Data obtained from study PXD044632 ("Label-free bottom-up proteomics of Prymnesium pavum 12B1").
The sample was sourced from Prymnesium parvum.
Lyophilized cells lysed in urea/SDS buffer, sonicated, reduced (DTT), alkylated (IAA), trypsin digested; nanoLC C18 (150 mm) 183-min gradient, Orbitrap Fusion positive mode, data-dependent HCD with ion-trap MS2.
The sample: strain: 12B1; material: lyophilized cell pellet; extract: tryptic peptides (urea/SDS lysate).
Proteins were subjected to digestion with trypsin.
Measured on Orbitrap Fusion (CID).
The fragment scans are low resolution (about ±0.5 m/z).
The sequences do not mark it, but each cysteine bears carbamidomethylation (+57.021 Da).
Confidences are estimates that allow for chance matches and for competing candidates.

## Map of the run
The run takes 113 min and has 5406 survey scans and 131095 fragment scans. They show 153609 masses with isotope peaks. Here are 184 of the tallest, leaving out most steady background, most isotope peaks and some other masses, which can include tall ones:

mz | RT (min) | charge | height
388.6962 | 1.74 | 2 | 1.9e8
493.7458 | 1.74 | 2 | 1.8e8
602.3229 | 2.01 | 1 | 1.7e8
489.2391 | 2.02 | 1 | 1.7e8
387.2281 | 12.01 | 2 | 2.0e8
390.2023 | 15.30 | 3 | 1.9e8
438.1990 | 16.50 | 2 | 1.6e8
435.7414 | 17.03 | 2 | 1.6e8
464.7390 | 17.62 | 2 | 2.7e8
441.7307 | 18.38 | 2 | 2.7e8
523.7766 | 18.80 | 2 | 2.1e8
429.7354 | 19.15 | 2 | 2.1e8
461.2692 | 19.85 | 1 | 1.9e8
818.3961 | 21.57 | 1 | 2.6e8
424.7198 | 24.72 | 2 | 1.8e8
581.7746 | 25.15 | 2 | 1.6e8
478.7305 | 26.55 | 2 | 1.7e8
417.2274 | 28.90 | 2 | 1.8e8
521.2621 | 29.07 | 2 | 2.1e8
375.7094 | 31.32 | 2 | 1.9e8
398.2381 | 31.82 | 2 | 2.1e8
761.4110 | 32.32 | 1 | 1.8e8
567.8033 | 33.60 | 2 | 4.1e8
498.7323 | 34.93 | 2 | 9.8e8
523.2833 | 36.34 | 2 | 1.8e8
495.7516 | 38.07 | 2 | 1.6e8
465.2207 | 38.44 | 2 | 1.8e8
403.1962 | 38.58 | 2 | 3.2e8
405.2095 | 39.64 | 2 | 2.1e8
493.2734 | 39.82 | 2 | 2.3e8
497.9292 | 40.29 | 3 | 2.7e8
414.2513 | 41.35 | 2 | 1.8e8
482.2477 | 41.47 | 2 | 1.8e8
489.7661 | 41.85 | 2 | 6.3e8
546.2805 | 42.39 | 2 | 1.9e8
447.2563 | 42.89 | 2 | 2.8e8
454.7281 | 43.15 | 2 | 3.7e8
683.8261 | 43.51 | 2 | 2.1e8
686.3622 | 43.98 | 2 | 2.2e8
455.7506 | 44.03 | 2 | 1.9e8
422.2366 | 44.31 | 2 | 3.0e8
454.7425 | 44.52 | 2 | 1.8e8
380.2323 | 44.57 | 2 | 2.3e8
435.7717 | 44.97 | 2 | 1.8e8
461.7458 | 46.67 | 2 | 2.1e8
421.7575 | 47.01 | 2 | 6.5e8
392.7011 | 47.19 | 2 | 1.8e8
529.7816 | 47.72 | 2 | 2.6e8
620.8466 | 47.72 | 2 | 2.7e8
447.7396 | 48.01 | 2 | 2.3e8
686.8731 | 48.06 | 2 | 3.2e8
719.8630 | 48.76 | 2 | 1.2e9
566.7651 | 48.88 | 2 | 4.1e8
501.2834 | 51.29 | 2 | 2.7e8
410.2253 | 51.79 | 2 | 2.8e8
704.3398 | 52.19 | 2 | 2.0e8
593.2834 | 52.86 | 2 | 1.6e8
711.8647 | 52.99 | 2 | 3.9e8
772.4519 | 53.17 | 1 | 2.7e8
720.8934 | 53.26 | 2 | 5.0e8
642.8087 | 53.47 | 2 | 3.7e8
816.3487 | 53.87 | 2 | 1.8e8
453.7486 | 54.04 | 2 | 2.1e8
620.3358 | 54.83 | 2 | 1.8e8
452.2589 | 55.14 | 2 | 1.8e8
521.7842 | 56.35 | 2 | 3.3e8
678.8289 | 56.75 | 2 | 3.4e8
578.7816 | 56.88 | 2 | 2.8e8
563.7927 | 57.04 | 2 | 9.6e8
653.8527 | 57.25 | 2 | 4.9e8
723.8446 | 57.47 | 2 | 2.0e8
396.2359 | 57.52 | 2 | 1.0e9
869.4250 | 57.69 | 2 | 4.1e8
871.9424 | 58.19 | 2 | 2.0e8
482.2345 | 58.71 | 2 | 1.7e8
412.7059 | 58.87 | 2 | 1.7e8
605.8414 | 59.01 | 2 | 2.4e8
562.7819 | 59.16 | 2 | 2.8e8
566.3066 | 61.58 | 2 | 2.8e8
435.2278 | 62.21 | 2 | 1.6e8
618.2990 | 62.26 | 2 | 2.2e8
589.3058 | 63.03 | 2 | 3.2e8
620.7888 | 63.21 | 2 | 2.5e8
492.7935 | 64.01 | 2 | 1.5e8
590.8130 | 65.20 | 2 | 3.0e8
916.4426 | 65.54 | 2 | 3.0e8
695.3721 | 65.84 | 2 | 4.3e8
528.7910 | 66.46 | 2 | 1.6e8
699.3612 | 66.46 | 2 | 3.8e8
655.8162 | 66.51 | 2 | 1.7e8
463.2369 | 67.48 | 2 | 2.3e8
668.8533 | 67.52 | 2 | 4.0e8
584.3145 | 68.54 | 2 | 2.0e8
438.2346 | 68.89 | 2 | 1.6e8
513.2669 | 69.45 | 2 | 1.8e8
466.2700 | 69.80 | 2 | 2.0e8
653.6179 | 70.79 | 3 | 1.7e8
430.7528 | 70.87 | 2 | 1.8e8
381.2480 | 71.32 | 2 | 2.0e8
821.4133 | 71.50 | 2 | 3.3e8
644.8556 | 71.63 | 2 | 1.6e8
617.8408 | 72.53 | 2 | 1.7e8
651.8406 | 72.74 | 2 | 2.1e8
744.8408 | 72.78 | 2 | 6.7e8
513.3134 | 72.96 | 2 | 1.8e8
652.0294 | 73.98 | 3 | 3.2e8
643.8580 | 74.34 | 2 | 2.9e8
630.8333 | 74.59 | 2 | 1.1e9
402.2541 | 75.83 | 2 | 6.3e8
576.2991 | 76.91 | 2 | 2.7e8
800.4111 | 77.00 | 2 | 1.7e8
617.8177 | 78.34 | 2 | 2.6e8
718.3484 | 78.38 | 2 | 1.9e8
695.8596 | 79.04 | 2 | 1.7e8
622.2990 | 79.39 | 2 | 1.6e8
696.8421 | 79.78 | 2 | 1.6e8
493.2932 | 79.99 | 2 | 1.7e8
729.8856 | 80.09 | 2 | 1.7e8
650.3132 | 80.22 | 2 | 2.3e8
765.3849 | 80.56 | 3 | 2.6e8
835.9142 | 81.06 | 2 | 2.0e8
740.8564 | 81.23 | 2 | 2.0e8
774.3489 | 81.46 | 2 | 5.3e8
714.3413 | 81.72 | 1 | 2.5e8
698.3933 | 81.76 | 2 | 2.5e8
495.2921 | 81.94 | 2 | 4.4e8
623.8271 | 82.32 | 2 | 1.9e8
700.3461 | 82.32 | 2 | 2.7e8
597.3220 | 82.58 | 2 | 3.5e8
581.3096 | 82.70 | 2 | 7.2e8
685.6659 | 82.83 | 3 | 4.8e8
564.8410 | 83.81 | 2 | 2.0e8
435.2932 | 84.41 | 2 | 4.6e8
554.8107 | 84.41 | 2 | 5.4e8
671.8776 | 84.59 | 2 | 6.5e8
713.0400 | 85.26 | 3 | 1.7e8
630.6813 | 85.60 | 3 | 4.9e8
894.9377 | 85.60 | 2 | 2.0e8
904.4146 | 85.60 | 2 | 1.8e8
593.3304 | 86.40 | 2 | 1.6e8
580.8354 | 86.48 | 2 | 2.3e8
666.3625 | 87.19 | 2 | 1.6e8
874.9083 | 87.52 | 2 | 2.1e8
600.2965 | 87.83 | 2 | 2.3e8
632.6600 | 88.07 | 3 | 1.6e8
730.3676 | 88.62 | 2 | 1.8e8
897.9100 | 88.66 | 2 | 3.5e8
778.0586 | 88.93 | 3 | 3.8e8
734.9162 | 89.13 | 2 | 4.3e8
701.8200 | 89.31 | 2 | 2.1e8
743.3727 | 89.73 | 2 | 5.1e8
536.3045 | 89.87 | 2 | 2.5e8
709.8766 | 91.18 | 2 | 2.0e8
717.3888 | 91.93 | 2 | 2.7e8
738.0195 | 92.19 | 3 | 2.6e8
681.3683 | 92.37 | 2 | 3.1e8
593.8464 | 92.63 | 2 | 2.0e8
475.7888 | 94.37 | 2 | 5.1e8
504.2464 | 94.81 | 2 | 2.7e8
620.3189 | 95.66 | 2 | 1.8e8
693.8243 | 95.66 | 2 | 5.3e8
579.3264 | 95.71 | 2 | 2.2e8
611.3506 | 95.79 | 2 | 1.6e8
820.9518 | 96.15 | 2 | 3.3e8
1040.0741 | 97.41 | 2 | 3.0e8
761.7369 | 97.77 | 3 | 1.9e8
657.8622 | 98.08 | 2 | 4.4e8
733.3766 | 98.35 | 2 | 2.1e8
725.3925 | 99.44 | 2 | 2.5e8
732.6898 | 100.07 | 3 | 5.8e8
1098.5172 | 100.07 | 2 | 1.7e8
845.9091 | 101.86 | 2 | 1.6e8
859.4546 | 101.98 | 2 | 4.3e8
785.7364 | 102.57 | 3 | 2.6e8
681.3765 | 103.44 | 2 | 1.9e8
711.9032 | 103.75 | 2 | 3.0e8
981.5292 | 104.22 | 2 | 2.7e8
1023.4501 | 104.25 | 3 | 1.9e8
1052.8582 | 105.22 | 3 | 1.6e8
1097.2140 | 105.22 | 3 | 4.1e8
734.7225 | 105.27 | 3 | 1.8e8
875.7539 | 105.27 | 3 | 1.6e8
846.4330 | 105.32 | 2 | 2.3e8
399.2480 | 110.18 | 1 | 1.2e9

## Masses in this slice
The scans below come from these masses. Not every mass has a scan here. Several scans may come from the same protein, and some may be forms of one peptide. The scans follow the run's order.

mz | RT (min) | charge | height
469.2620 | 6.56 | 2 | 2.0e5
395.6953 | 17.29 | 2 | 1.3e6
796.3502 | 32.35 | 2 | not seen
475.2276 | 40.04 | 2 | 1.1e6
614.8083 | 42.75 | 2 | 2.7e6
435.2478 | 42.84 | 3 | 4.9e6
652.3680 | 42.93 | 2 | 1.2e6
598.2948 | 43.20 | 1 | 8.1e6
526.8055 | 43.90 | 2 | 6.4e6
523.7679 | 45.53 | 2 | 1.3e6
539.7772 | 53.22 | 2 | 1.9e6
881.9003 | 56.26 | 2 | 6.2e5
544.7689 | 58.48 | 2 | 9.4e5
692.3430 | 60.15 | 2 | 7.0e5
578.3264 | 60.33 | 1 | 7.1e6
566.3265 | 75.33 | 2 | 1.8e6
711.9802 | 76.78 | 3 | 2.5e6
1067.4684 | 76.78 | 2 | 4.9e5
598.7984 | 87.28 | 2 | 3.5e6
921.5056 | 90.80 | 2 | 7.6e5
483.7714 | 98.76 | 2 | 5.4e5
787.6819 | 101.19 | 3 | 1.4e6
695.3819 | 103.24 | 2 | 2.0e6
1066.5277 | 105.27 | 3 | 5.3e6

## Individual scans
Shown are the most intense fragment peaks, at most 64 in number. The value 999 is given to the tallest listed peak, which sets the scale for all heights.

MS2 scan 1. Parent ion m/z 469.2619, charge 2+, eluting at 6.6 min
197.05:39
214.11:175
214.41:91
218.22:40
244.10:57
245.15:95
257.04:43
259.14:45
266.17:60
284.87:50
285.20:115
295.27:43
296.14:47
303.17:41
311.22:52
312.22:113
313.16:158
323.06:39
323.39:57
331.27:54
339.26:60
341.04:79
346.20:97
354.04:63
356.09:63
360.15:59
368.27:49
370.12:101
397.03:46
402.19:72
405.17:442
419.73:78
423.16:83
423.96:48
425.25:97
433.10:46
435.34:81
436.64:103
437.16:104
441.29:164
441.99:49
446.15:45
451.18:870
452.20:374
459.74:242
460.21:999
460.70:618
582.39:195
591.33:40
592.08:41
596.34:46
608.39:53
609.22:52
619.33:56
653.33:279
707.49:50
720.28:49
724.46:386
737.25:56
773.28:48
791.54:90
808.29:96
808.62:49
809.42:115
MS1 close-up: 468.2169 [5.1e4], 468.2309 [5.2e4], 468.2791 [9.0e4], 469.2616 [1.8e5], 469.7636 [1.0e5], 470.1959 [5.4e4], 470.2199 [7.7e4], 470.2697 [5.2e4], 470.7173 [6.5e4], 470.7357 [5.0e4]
Proposed sequence: VNAALNHAK
Match confidence: 98%
Peak labels:
197.05 b2-NH3
214.11 b2
218.22 y2
285.20 b3
339.26 b4-NH3
441.29 a5
460.21 precursor-H2O²⁺
582.39 y5
653.33 y6
707.49 y7-NH3
724.46 y7
791.54 b8

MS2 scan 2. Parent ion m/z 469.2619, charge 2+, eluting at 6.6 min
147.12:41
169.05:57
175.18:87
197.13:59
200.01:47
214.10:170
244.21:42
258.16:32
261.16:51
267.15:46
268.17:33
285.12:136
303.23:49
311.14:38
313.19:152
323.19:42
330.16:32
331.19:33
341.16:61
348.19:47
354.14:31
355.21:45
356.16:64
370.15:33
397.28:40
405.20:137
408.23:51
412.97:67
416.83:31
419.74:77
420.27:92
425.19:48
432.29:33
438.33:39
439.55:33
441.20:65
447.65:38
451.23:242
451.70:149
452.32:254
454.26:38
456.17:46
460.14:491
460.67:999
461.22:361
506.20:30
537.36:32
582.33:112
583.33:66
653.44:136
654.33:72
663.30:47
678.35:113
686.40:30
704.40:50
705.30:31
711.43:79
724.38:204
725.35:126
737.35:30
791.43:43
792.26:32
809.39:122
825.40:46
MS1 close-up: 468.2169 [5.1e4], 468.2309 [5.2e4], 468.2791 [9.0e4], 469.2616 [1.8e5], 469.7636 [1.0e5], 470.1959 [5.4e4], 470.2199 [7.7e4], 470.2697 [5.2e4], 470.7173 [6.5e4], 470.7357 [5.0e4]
Same precursor as scan 1 and at about the same time. The peaks in common include scan 1's b2, b3, b8, y5, y6 and y7.
Proposed sequence: VNAALNHAK
Match confidence: 99%
Peak labels:
147.12 y1
197.13 b2-NH3
214.10 b2
267.15 b3-H2O
285.12 b3
355.21 y3
356.16 b4
451.23 b5-H2O
460.67 precursor-H2O²⁺
582.33 y5
583.33 b6
653.44 y6
654.33 y6 13C
724.38 y7
725.35 y7 13C
791.43 b8

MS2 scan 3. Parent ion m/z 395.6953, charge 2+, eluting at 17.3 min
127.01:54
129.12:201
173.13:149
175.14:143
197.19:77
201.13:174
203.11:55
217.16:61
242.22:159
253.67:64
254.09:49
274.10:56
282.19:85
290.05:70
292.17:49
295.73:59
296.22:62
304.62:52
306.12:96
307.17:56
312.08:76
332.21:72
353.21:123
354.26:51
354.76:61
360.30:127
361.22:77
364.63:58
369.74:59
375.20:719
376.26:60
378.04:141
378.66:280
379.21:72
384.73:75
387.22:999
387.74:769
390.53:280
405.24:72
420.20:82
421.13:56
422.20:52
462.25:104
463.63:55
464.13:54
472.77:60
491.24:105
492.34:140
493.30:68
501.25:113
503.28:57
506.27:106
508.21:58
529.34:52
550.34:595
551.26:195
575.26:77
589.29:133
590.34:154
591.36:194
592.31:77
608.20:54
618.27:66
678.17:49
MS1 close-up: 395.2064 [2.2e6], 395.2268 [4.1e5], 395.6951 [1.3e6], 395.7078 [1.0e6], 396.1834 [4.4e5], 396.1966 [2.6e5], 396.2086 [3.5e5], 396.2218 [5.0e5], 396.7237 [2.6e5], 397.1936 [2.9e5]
Proposed sequence: EAVANMR
Match confidence: 80%
Peak labels:
173.13 a2
175.14 y1
201.13 b2
282.19 b3-H2O
306.12 y2
353.21 b4-H2O
420.20 y3
491.24 y4
590.34 y5

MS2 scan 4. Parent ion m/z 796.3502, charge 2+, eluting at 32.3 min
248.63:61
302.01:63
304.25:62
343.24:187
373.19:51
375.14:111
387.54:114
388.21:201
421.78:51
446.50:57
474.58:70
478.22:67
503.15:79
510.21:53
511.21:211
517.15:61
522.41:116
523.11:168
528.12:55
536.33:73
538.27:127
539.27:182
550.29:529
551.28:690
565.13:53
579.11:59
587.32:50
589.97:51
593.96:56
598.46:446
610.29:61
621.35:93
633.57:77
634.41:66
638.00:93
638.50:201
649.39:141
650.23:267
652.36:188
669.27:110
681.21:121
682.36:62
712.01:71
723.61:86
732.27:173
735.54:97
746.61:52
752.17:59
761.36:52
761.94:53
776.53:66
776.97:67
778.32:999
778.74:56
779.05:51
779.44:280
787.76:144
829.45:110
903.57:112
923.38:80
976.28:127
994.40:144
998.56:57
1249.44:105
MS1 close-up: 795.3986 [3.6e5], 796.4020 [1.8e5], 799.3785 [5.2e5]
Proposed sequence: SATDATDTCAPSAPAR
Match confidence: 90%
Peak labels:
343.24 y3
375.14 b4
598.46 y6
652.36 y7-NH3
669.27 y7
829.45 y8
923.38 b9
994.40 b10
1249.44 b13

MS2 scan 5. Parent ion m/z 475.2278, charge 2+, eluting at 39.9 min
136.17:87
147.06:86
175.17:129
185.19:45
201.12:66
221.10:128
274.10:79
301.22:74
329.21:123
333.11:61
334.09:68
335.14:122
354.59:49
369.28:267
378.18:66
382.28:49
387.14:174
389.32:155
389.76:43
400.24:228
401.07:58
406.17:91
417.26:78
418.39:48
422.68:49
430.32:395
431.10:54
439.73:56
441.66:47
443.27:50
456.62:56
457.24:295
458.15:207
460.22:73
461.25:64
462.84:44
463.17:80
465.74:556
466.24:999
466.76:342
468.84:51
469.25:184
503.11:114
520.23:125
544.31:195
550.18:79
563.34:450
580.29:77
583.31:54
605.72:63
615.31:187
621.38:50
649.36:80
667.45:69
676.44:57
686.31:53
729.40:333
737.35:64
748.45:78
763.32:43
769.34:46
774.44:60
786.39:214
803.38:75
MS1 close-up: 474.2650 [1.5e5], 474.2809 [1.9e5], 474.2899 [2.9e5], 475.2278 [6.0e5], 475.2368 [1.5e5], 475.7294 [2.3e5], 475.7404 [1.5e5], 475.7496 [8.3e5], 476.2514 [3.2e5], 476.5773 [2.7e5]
Proposed sequence: YGNANPWK
Match confidence: 99%
Peak labels:
147.06 y1
221.10 b2
333.11 y2
335.14 b3
378.18 a4
406.17 b4
430.32 y3
466.24 precursor-H2O²⁺
503.11 b5-NH3
520.23 b5
544.31 y4
615.31 y5
729.40 y6
769.34 y7-NH3
786.39 y7
803.38 b7

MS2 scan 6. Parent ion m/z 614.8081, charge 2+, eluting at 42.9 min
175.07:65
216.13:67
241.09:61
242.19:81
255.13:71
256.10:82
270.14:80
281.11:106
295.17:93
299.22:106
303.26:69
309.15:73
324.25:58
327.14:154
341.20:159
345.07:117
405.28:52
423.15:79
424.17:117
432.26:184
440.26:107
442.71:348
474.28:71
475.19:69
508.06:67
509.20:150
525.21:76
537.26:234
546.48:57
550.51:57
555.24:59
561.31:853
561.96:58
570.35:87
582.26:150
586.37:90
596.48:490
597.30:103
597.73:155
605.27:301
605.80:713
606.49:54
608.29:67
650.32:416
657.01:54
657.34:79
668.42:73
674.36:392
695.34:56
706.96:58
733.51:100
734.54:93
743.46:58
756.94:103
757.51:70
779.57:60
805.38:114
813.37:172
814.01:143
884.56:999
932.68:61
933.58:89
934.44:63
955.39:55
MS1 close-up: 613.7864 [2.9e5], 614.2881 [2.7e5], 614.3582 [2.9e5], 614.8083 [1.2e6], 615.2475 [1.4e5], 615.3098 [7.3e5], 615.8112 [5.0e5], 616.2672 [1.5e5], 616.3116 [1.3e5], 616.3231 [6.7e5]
Proposed sequence: EGSAPLIEEQR
Match confidence: 99%
Peak labels:
175.07 y1
256.10 b3-H2O
303.26 y2
327.14 b4-H2O
345.07 b4
424.17 b5-H2O
432.26 y3
442.71 y7²⁺
537.26 b6-H2O
550.51 y10²⁺
555.24 b6
561.31 y4
605.80 precursor-H2O²⁺
650.32 b7-H2O
657.34 y5-NH3
668.42 b7
674.36 y5
779.57 b8-H2O
884.56 y7

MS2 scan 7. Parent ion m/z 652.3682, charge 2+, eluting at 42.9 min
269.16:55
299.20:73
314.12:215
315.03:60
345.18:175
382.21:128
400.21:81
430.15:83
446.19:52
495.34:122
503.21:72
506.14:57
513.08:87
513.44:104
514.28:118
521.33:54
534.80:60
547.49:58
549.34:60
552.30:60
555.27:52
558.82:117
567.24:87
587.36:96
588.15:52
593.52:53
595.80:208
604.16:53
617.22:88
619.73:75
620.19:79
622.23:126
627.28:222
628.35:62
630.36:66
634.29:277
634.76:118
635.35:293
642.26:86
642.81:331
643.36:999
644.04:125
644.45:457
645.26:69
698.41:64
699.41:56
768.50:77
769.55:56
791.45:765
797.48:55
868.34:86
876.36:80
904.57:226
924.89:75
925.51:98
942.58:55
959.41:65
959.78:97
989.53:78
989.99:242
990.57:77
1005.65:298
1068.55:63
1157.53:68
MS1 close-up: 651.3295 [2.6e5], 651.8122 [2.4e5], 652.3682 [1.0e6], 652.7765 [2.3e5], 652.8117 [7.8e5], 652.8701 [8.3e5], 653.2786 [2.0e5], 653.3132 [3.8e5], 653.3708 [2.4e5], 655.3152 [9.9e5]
Proposed sequence: IGQTLFGNKPTK
Match confidence: 99%
Peak labels:
299.20 b3
345.18 y3
382.21 b4-H2O
400.21 b4
495.34 b5-H2O
513.44 b5
587.36 y5
595.80 y11²⁺
643.36 precursor-H2O²⁺
644.45 y6
645.26 y6 13C
791.45 y7
904.57 y8
942.58 b9-NH3
1005.65 y9
1157.53 b11

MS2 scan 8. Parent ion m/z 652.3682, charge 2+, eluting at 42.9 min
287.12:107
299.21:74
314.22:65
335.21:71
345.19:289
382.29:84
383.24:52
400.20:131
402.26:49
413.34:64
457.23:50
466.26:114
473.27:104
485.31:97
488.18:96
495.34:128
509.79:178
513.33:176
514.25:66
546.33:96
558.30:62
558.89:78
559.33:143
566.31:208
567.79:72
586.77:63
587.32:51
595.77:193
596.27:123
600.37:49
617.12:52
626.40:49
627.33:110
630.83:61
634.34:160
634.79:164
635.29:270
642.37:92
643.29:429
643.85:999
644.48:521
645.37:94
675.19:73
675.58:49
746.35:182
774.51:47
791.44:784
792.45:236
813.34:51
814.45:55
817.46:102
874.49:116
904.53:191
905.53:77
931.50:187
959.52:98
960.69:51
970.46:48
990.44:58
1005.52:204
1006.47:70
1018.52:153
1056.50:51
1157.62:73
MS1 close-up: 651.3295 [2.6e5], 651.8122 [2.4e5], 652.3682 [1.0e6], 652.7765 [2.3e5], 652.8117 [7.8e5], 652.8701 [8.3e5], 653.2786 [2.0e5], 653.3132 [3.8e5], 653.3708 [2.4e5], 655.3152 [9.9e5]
Same precursor as scan 7 and at about the same time. Recurring here: that scan's b11, y3, y5, y6, y7, y8, y9 and y11²⁺.
Proposed sequence: IGQTLFGNKPTK
Match confidence: 99%
Peak labels:
299.21 b3
345.19 y3
382.29 b4-H2O
400.20 b4
473.27 y4
485.31 a5
495.34 b5-H2O
513.33 b5
514.25 b5 13C
587.32 y5
595.77 y11²⁺
626.40 y6-H2O
627.33 y6-NH3
642.37 b6-H2O
643.85 precursor-H2O²⁺
644.48 y6
645.37 y6 13C
774.51 y7-NH3
791.44 y7
792.45 y7 13C
813.34 b8-H2O
814.45 b8-NH3
904.53 y8
905.53 y8 13C
931.50 a9
959.52 b9
960.69 b9 13C
1005.52 y9
1006.47 y9 13C
1056.50 b10
1157.62 b11

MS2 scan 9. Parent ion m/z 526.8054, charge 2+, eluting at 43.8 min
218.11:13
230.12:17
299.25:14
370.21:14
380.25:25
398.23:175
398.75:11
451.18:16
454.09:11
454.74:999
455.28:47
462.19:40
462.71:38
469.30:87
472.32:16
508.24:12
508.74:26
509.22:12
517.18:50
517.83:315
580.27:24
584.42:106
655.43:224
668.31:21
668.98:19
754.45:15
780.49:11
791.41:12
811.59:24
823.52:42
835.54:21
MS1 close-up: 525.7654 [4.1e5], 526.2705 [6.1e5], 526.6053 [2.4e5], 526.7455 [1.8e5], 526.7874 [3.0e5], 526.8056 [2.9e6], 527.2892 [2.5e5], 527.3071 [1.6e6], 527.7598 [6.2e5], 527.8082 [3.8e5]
Proposed sequence: GSPGVAPGLVAK
Match confidence: 99%
Peak labels:
380.25 b5-H2O
398.23 b5
454.74 y10²⁺
469.30 b6
517.83 precursor-H2O²⁺
584.42 y6
655.43 y7
811.59 y9
835.54 b10

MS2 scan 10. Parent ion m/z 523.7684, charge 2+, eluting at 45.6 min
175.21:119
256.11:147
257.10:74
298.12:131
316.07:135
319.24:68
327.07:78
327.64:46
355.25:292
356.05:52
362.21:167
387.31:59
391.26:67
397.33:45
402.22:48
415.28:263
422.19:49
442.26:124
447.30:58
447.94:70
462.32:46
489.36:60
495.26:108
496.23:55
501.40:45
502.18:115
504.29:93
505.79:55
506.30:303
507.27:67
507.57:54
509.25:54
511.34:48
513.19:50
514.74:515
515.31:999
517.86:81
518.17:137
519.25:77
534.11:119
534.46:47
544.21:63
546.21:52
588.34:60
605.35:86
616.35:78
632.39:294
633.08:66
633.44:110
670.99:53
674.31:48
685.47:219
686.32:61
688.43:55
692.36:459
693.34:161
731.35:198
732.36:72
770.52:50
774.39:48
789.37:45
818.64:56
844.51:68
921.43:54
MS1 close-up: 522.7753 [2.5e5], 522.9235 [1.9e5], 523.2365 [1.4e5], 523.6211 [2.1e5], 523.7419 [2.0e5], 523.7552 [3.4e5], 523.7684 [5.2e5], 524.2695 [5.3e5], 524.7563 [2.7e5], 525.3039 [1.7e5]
Proposed sequence: DSLVLQEDK
Match confidence: 99%
Peak labels:
175.21 a2
298.12 b3-H2O
316.07 b3
391.26 y3
397.33 b4-H2O
415.28 b4
502.18 y4-NH3
514.74 precursor-H2O²⁺
632.39 y5
731.35 y6
732.36 y6 13C
844.51 y7

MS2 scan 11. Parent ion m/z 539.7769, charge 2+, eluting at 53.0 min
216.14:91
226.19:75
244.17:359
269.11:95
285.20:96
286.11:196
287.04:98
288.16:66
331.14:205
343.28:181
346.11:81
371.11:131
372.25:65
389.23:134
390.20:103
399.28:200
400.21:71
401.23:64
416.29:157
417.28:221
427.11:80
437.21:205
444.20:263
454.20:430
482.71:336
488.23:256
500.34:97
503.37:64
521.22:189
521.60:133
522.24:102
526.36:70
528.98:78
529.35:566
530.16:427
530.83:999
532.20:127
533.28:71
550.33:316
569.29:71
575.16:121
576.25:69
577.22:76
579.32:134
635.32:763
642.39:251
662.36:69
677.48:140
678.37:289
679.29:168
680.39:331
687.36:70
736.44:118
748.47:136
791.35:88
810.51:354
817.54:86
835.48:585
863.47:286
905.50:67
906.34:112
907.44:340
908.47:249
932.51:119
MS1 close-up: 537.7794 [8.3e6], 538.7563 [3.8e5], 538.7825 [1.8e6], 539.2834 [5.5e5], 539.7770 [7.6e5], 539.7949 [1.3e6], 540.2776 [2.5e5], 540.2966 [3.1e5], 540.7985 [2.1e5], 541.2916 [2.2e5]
Proposed sequence: TNDIFAAAQK
Match confidence: 99%
Peak labels:
216.14 b2
331.14 b3
346.11 y3
399.28 y4-H2O
416.29 a4
417.28 y4
427.11 b4-NH3
444.20 b4
488.23 y5
530.83 precursor-H2O²⁺
635.32 y6
662.36 b6
748.47 y7
863.47 y8
932.51 b9

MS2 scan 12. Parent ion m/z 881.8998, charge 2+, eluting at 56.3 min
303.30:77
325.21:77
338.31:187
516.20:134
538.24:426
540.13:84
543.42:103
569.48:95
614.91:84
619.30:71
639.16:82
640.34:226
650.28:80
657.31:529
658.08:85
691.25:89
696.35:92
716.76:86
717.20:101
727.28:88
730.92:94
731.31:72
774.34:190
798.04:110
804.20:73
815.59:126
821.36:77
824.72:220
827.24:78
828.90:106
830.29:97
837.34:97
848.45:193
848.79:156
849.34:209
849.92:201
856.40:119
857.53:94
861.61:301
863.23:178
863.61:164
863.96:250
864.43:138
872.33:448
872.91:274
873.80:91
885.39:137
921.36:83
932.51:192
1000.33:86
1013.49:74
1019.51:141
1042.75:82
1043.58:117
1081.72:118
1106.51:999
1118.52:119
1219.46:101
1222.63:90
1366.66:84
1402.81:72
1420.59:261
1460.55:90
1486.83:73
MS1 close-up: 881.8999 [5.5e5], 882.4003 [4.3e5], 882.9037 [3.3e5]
Proposed sequence: NPMSNISSASEENVQR
Match confidence: 99%
Peak labels:
303.30 y2
325.21 b3-H2O
516.20 y4 or a5
640.34 b6-NH3
657.31 b6
727.28 b7-NH3
774.34 y6
861.61 y7
872.91 precursor-H2O²⁺
885.39 b9-NH3
932.51 y8
1019.51 y9
1106.51 y10
1118.52 b11
1219.46 y11 or a12
1402.81 y13-H2O
1420.59 y13
1460.55 b14

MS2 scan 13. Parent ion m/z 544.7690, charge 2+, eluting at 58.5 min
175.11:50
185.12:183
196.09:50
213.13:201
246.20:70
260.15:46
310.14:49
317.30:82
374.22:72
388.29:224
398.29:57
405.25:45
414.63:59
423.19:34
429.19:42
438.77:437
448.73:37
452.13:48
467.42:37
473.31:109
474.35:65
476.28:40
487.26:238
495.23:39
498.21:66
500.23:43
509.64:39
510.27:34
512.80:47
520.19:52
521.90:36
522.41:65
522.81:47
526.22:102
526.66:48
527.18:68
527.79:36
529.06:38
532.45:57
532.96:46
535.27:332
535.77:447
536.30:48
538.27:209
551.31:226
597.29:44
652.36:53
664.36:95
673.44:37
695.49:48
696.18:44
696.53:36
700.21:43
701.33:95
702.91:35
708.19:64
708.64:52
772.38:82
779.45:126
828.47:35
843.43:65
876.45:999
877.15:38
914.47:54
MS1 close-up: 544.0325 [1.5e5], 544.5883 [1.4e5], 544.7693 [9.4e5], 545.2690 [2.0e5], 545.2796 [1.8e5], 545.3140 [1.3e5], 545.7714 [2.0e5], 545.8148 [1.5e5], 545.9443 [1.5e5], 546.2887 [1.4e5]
Proposed sequence: DPPDLYAAAR
Match confidence: 99%
Peak labels:
175.11 y1
185.12 a2
213.13 b2
246.20 y2
310.14 b3
317.30 y3
388.29 y4
438.77 y8²⁺
487.26 y9²⁺
510.27 a5
520.19 b5-H2O
535.77 precursor-H2O²⁺
538.27 b5
551.31 y5
664.36 y6
701.33 b6
772.38 b7
779.45 y7
843.43 b8
876.45 y8
914.47 b9

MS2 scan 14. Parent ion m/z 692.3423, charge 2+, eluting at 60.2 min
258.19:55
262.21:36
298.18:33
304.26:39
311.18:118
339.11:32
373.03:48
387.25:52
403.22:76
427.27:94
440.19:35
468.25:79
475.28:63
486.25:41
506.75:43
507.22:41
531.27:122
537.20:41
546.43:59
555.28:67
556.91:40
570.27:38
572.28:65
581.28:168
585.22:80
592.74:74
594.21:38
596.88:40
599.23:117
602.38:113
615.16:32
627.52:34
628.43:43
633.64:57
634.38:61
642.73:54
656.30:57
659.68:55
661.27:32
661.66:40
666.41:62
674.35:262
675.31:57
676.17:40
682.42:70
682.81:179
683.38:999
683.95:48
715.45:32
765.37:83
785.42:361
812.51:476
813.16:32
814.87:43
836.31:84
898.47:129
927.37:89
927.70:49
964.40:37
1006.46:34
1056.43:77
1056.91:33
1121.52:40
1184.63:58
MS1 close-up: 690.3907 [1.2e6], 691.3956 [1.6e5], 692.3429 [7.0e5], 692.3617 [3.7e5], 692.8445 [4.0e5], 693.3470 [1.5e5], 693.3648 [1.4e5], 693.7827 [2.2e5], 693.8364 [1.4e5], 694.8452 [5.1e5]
Proposed sequence: QAQEDPLAQVER
Match confidence: 99%
Peak labels:
304.26 y2
311.18 b3-NH3
403.22 y3
440.19 b4-NH3
531.27 y4
555.28 b5-NH3
572.28 b5
585.22 y5-NH3
602.38 y5
683.38 precursor-H2O²⁺
715.45 y6
765.37 b7-NH3
812.51 y7
836.31 b8-NH3
927.37 y8
964.40 b9-NH3
1056.43 y9
1184.63 y10

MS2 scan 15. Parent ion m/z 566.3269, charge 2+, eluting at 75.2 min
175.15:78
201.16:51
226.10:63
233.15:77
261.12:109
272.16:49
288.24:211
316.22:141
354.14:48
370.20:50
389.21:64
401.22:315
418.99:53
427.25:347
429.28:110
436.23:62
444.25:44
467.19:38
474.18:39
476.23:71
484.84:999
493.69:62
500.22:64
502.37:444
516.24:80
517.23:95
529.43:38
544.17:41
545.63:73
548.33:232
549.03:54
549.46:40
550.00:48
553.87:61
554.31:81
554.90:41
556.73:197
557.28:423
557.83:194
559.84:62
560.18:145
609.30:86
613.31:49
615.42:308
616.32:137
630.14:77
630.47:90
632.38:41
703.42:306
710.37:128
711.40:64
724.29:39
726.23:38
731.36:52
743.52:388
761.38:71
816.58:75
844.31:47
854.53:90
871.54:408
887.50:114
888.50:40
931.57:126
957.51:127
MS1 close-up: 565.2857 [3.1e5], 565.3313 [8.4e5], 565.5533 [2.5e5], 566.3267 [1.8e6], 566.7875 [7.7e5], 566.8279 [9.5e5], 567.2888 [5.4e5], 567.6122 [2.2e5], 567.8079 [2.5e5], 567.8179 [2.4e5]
Proposed sequence: YPQQITLLR
Match confidence: 99%
Peak labels:
175.15 y1
233.15 a2
261.12 b2
288.24 y2
389.21 b3
401.22 y3
436.23 y7²⁺
484.84 y8²⁺
500.22 b4-NH3
502.37 y4
517.23 b4
557.28 precursor-H2O²⁺
613.31 b5-NH3
615.42 y5
616.32 y5 13C
630.47 b5
731.36 b6
743.52 y6
854.53 y7-NH3
871.54 y7
957.51 b8

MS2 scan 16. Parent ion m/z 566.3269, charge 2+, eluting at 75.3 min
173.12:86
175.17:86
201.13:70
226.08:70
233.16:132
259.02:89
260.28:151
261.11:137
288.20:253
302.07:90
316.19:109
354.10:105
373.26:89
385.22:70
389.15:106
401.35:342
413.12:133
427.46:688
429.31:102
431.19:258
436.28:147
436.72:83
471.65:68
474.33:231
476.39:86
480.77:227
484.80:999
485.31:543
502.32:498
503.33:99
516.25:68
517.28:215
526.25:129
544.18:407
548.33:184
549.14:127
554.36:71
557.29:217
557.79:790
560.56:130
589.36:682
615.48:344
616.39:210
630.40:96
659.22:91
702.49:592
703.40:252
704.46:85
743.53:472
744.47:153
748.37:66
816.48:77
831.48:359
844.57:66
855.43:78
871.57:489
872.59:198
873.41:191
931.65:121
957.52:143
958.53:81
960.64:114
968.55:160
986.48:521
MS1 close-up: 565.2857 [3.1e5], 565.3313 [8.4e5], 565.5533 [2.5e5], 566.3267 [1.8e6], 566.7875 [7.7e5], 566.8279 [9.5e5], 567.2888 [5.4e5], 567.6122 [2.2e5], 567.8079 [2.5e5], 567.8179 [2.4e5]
The same precursor as scan 15 and at about the same time. The peaks in common include scan 15's y2, y3, y4, y5, y6, y7, y7²⁺ and y8²⁺.
Proposed sequence: YPQQITLLR
Match confidence: 99%
Peak labels:
175.17 y1
233.16 a2
261.11 b2
288.20 y2
389.15 b3
401.35 y3
436.28 y7²⁺
484.80 y8²⁺
502.32 y4
503.33 y4 13C
517.28 b4
557.79 precursor-H2O²⁺
615.48 y5
630.40 b5
743.53 y6
744.47 y6 13C
816.48 a7
844.57 b7
871.57 y7
872.59 y7 13C
957.52 b8
958.53 b8 13C
968.55 y8

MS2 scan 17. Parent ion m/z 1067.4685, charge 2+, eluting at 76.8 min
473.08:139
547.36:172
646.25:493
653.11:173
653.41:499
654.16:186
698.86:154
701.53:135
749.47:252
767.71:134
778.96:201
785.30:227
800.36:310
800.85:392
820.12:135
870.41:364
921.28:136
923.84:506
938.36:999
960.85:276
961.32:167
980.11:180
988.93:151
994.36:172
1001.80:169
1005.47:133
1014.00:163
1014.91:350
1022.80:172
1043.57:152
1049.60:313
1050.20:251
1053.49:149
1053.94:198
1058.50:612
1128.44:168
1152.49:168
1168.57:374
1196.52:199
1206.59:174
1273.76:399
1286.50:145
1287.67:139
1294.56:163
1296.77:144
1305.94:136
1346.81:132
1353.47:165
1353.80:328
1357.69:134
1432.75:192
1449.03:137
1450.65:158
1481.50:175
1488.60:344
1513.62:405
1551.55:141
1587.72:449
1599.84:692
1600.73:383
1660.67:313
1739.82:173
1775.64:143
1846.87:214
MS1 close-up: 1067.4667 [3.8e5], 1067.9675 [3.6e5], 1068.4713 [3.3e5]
Proposed sequence: STVADFCGKDDYEVGDLSR
Match confidence: 99%
Peak labels:
547.36 y5
646.25 y6
923.84 y16²⁺
938.36 y8
1053.49 y9
1058.50 precursor-H2O²⁺
1168.57 y10
1196.52 b11
1296.77 y11
1353.80 y12
1488.60 b13
1513.62 y13
1587.72 b14
1660.67 y14
1775.64 y15
1846.87 y16

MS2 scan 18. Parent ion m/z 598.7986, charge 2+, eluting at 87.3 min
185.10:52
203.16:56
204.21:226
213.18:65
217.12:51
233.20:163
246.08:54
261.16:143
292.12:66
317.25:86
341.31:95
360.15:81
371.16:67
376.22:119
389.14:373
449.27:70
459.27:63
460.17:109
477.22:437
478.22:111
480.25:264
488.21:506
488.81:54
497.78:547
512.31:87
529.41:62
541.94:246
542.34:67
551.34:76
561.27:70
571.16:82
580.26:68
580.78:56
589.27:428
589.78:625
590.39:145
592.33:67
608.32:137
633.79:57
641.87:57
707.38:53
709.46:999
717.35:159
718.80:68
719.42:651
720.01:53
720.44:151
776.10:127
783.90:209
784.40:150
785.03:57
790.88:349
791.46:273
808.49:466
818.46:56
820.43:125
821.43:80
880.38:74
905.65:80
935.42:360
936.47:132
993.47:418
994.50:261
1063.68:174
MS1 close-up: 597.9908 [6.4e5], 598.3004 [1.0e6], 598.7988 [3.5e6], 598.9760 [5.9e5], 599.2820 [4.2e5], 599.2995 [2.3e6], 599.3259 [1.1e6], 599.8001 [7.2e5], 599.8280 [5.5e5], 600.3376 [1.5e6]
Proposed sequence: SDWVTQYIGK
Match confidence: 99%
Peak labels:
185.10 b2-H2O
203.16 b2
204.21 y2
317.25 y3
371.16 b3-H2O
389.14 b3
460.17 a4
480.25 y4
488.21 b4
488.81 y8-H2O²⁺
497.78 y8²⁺
561.27 a5
589.27 b5
589.78 precursor-H2O²⁺
608.32 y5
709.46 y6
717.35 b6
791.46 y7-NH3
808.49 y7
880.38 b7
993.47 b8
994.50 y8

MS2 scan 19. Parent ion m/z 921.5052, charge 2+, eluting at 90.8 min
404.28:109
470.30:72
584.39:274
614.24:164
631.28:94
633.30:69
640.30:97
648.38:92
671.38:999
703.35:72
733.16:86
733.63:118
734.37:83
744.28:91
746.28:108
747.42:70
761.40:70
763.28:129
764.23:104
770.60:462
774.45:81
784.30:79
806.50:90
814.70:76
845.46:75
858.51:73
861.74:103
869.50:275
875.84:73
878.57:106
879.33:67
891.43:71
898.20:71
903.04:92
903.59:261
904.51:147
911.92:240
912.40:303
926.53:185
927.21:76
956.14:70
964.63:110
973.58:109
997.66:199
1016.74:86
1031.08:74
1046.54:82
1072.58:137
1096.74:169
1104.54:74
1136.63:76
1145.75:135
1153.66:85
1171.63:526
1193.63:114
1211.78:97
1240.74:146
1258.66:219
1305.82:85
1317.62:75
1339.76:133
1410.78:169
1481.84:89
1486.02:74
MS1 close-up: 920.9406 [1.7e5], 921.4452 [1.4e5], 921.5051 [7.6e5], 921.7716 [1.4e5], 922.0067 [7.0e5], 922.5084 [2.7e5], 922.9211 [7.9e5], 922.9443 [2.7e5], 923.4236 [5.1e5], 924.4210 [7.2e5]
Proposed sequence: FGGVAAQDVQVVSPNLIK
Match confidence: 99%
Peak labels:
404.28 a5
470.30 y4-NH3
584.39 y5
614.24 b7-NH3
631.28 b7
671.38 y6
746.28 b8
770.60 y7
845.46 b9
869.50 y8
912.40 precursor-H2O²⁺
973.58 b10
997.66 y9
1072.58 b11
1096.74 y10
1153.66 b12-H2O
1171.63 b12
1211.78 y11
1240.74 b13-H2O
1258.66 b13
1339.76 y12
1410.78 y13
1481.84 y14

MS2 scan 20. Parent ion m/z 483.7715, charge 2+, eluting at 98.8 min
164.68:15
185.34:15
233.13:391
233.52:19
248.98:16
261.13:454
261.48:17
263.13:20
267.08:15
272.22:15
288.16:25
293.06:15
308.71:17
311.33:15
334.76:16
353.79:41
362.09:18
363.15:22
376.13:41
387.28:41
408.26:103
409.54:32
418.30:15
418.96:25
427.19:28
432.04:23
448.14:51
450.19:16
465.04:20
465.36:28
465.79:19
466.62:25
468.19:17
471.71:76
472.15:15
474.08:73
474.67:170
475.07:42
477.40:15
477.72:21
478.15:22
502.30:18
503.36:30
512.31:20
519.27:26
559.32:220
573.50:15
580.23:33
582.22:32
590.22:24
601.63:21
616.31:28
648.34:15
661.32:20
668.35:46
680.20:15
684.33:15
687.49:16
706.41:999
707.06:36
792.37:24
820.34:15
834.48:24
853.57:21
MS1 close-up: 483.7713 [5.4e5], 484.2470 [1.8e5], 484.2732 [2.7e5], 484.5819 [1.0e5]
Proposed sequence: LFFGDVLR
Match confidence: 99%
Peak labels:
233.13 a2
261.13 b2
288.16 y2
353.79 y6²⁺
387.28 y3
408.26 b3
427.19 y7²⁺
465.36 b4
474.67 precursor-H2O²⁺
559.32 y5
580.23 b5
706.41 y6
792.37 b7
853.57 y7

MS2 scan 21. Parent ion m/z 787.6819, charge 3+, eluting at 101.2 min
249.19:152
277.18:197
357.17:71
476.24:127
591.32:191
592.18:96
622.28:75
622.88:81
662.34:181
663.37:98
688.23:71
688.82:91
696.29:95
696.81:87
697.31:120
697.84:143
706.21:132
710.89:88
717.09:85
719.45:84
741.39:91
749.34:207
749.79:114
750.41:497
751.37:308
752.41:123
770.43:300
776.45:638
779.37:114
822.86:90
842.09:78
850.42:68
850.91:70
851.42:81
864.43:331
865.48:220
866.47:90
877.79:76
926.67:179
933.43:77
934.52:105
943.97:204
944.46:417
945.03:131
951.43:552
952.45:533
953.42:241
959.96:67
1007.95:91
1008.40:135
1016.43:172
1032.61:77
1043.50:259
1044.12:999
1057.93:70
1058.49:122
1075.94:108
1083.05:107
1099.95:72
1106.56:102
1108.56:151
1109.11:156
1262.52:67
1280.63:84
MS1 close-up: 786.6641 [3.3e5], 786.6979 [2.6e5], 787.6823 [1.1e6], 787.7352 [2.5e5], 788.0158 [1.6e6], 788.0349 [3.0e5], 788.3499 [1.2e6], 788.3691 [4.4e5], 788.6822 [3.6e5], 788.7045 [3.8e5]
Proposed sequence: EAMPDKFDFESLSDSADDLTK
Match confidence: 90%
Peak labels:
476.24 y4
591.32 y5
592.18 y5 13C
662.34 y6
663.37 y6 13C
696.81 b12-H2O²⁺
749.34 y7
749.79 b13²⁺
850.42 b15²⁺
864.43 y8
865.48 y8 13C
933.43 y9-H2O
934.52 b17-H2O²⁺ or b8
951.43 y9
1057.93 b19²⁺
1262.52 y12-H2O
1280.63 y12

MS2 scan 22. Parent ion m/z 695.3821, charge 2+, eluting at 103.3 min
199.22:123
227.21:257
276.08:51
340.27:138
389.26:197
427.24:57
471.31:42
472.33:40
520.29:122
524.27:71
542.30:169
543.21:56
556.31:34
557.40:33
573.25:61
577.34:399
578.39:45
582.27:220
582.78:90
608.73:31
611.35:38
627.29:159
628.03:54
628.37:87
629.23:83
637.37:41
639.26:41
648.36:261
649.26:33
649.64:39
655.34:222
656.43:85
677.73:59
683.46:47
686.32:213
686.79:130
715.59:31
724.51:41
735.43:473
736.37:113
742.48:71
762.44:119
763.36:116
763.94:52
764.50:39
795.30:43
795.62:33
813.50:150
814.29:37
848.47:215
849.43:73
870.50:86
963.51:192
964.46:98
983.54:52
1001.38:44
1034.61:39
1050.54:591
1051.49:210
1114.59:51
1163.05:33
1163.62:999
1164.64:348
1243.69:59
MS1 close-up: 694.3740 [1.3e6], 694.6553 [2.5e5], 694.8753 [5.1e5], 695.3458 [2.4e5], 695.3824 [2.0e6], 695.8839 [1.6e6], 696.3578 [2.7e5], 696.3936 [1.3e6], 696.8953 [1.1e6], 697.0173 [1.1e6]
Proposed sequence: LILSDLSAGMLEK
Match confidence: 99%
Peak labels:
199.22 a2
227.21 b2
276.08 y2
340.27 b3
389.26 y3
427.24 b4
520.29 y4
524.27 b5-H2O
542.30 b5
543.21 b5 13C
577.34 y5
578.39 y5 13C
582.27 y11²⁺
637.37 b6-H2O
648.36 y6
649.26 y6 13C
655.34 b6
656.43 b6 13C
686.32 precursor-H2O²⁺
724.51 b7-H2O
735.43 y7
736.37 y7 13C
742.48 b7
795.62 b8-H2O
813.50 b8
848.47 y8
849.43 y8 13C
870.50 b9
963.51 y9
964.46 y9 13C
983.54 b10-H2O
1050.54 y10
1051.49 y10 13C
1114.59 b11
1163.62 y11
1164.64 y11 13C
1243.69 b12

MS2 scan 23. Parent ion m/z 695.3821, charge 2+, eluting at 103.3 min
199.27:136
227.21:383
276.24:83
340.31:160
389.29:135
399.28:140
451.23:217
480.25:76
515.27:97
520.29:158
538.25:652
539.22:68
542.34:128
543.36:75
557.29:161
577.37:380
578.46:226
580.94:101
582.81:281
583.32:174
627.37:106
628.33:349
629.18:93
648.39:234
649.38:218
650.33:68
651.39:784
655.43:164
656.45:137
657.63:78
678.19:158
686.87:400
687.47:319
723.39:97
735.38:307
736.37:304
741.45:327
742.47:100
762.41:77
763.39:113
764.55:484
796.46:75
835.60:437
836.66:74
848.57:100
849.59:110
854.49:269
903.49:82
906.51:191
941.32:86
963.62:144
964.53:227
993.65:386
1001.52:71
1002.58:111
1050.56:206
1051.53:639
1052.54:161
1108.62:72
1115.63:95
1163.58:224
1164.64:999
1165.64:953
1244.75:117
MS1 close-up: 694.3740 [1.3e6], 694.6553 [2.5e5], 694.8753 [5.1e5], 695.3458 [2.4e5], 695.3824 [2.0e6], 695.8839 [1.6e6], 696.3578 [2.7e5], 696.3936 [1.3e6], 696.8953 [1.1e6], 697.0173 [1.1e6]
The same precursor as scan 22 and at about the same time. Recurring here: scan 22's y4, y5, y6, y7, y8, y9, y10 and y11.
Proposed sequence: LILSDLSAGMLEK
Match confidence: 99%
Peak labels:
199.27 a2
227.21 b2
276.24 y2
340.31 b3
389.29 y3
399.28 a4
520.29 y4
542.34 b5
577.37 y5
648.39 y6
655.43 b6
686.87 precursor-H2O²⁺
735.38 y7
742.47 b7
796.46 b8-NH3
848.57 y8
963.62 y9
1001.52 b10
1050.56 y10
1163.58 y11

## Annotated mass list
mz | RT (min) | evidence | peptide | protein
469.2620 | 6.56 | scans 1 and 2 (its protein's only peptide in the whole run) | VNAALNHAK | Myotubularin phosphatase domain-containing protein (A0AB34JC89) (rests on one peptide)
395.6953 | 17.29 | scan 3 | EAVANMR (uncertain) | Uncharacterized protein (A0AB34JML9), if the peptide is right
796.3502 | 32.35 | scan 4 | SATDATDTCAPSAPAR | Uncharacterized protein (A0AB34IW25)
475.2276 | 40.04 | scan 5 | YGNANPWK | Serine/threonine-protein phosphatase (A0AB34IVT8)
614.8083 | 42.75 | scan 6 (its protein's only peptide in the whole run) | EGSAPLIEEQR | EamA domain-containing protein (A0AB34IY22) (rests on one peptide)
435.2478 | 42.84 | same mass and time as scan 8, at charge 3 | IGQTLFGNKPTK | Uncharacterized protein (A0AB34JML9)
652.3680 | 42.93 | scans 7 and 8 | IGQTLFGNKPTK | Uncharacterized protein (A0AB34JML9)
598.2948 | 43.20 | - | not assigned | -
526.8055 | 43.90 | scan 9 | GSPGVAPGLVAK | nicotinamidase (A0AB34JDP5)
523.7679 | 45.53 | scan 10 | DSLVLQEDK | Uncharacterized protein (A0AB34IQ48)
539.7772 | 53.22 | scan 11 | TNDIFAAAQK | Uncharacterized protein (A0AB34IQ48)
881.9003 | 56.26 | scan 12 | NPMSNISSASEENVQR | Methyltransferase domain-containing protein (A0AB34JBR0)
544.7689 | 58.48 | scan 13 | DPPDLYAAAR | Alkaline phosphatase (A0AB34J300)
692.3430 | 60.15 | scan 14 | QAQEDPLAQVER | Alkaline phosphatase (A0AB34J300)
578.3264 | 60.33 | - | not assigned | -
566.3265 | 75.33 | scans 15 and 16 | YPQQITLLR | Serine/threonine-protein phosphatase (A0AB34IVT8)
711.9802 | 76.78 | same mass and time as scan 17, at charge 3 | STVADFCGKDDYEVGDLSR | Uncharacterized protein (A0AB34JML9)
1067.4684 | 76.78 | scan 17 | STVADFCGKDDYEVGDLSR | Uncharacterized protein (A0AB34JML9)
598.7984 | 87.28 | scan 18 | SDWVTQYIGK | Uncharacterized protein (A0AB34JML9)
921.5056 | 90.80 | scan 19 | FGGVAAQDVQVVSPNLIK | FAS1 domain-containing protein (A0AB34JDS2)
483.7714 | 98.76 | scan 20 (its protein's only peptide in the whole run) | LFFGDVLR | Non-specific serine/threonine protein kinase (A0AB34K2W4) (rests on one peptide)
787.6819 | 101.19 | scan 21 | EAMPDKFDFESLSDSADDLTK | Lysine--tRNA ligase (A0AB34INA3)
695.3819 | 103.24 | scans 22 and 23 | LILSDLSAGMLEK | Methyltransferase domain-containing protein (A0AB34JBR0)
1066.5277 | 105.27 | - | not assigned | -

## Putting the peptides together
- Scans 5, 15 and 16: 2 peptides of Serine/threonine-protein phosphatase (AB1Y20_007978, A0AB34IVT8). These scans cover residues 101-109 and 131-138 of its 304 residues.
- Scans 7, 8, 17 and 18: 3 peptides of Uncharacterized protein (AB1Y20_017742, A0AB34JML9). These scans cover residues 180-198, 231-240 and 290-301 of its 304 residues. Scan 3 may belong here too.
- Scans 10 and 11: 2 peptides of Uncharacterized protein (AB1Y20_010559, A0AB34IQ48). These scans cover residues 38-47 and 224-232 of its 366 residues.
- Scans 12, 22 and 23: 2 peptides of Methyltransferase domain-containing protein (AB1Y20_002631, A0AB34JBR0). These scans cover residues 106-118 and 273-288 of its 325 residues.
- Scans 13 and 14: 2 peptides of Alkaline phosphatase (AB1Y20_005855, A0AB34J300). These scans cover residues 299-310 and 384-393 of its 654 residues.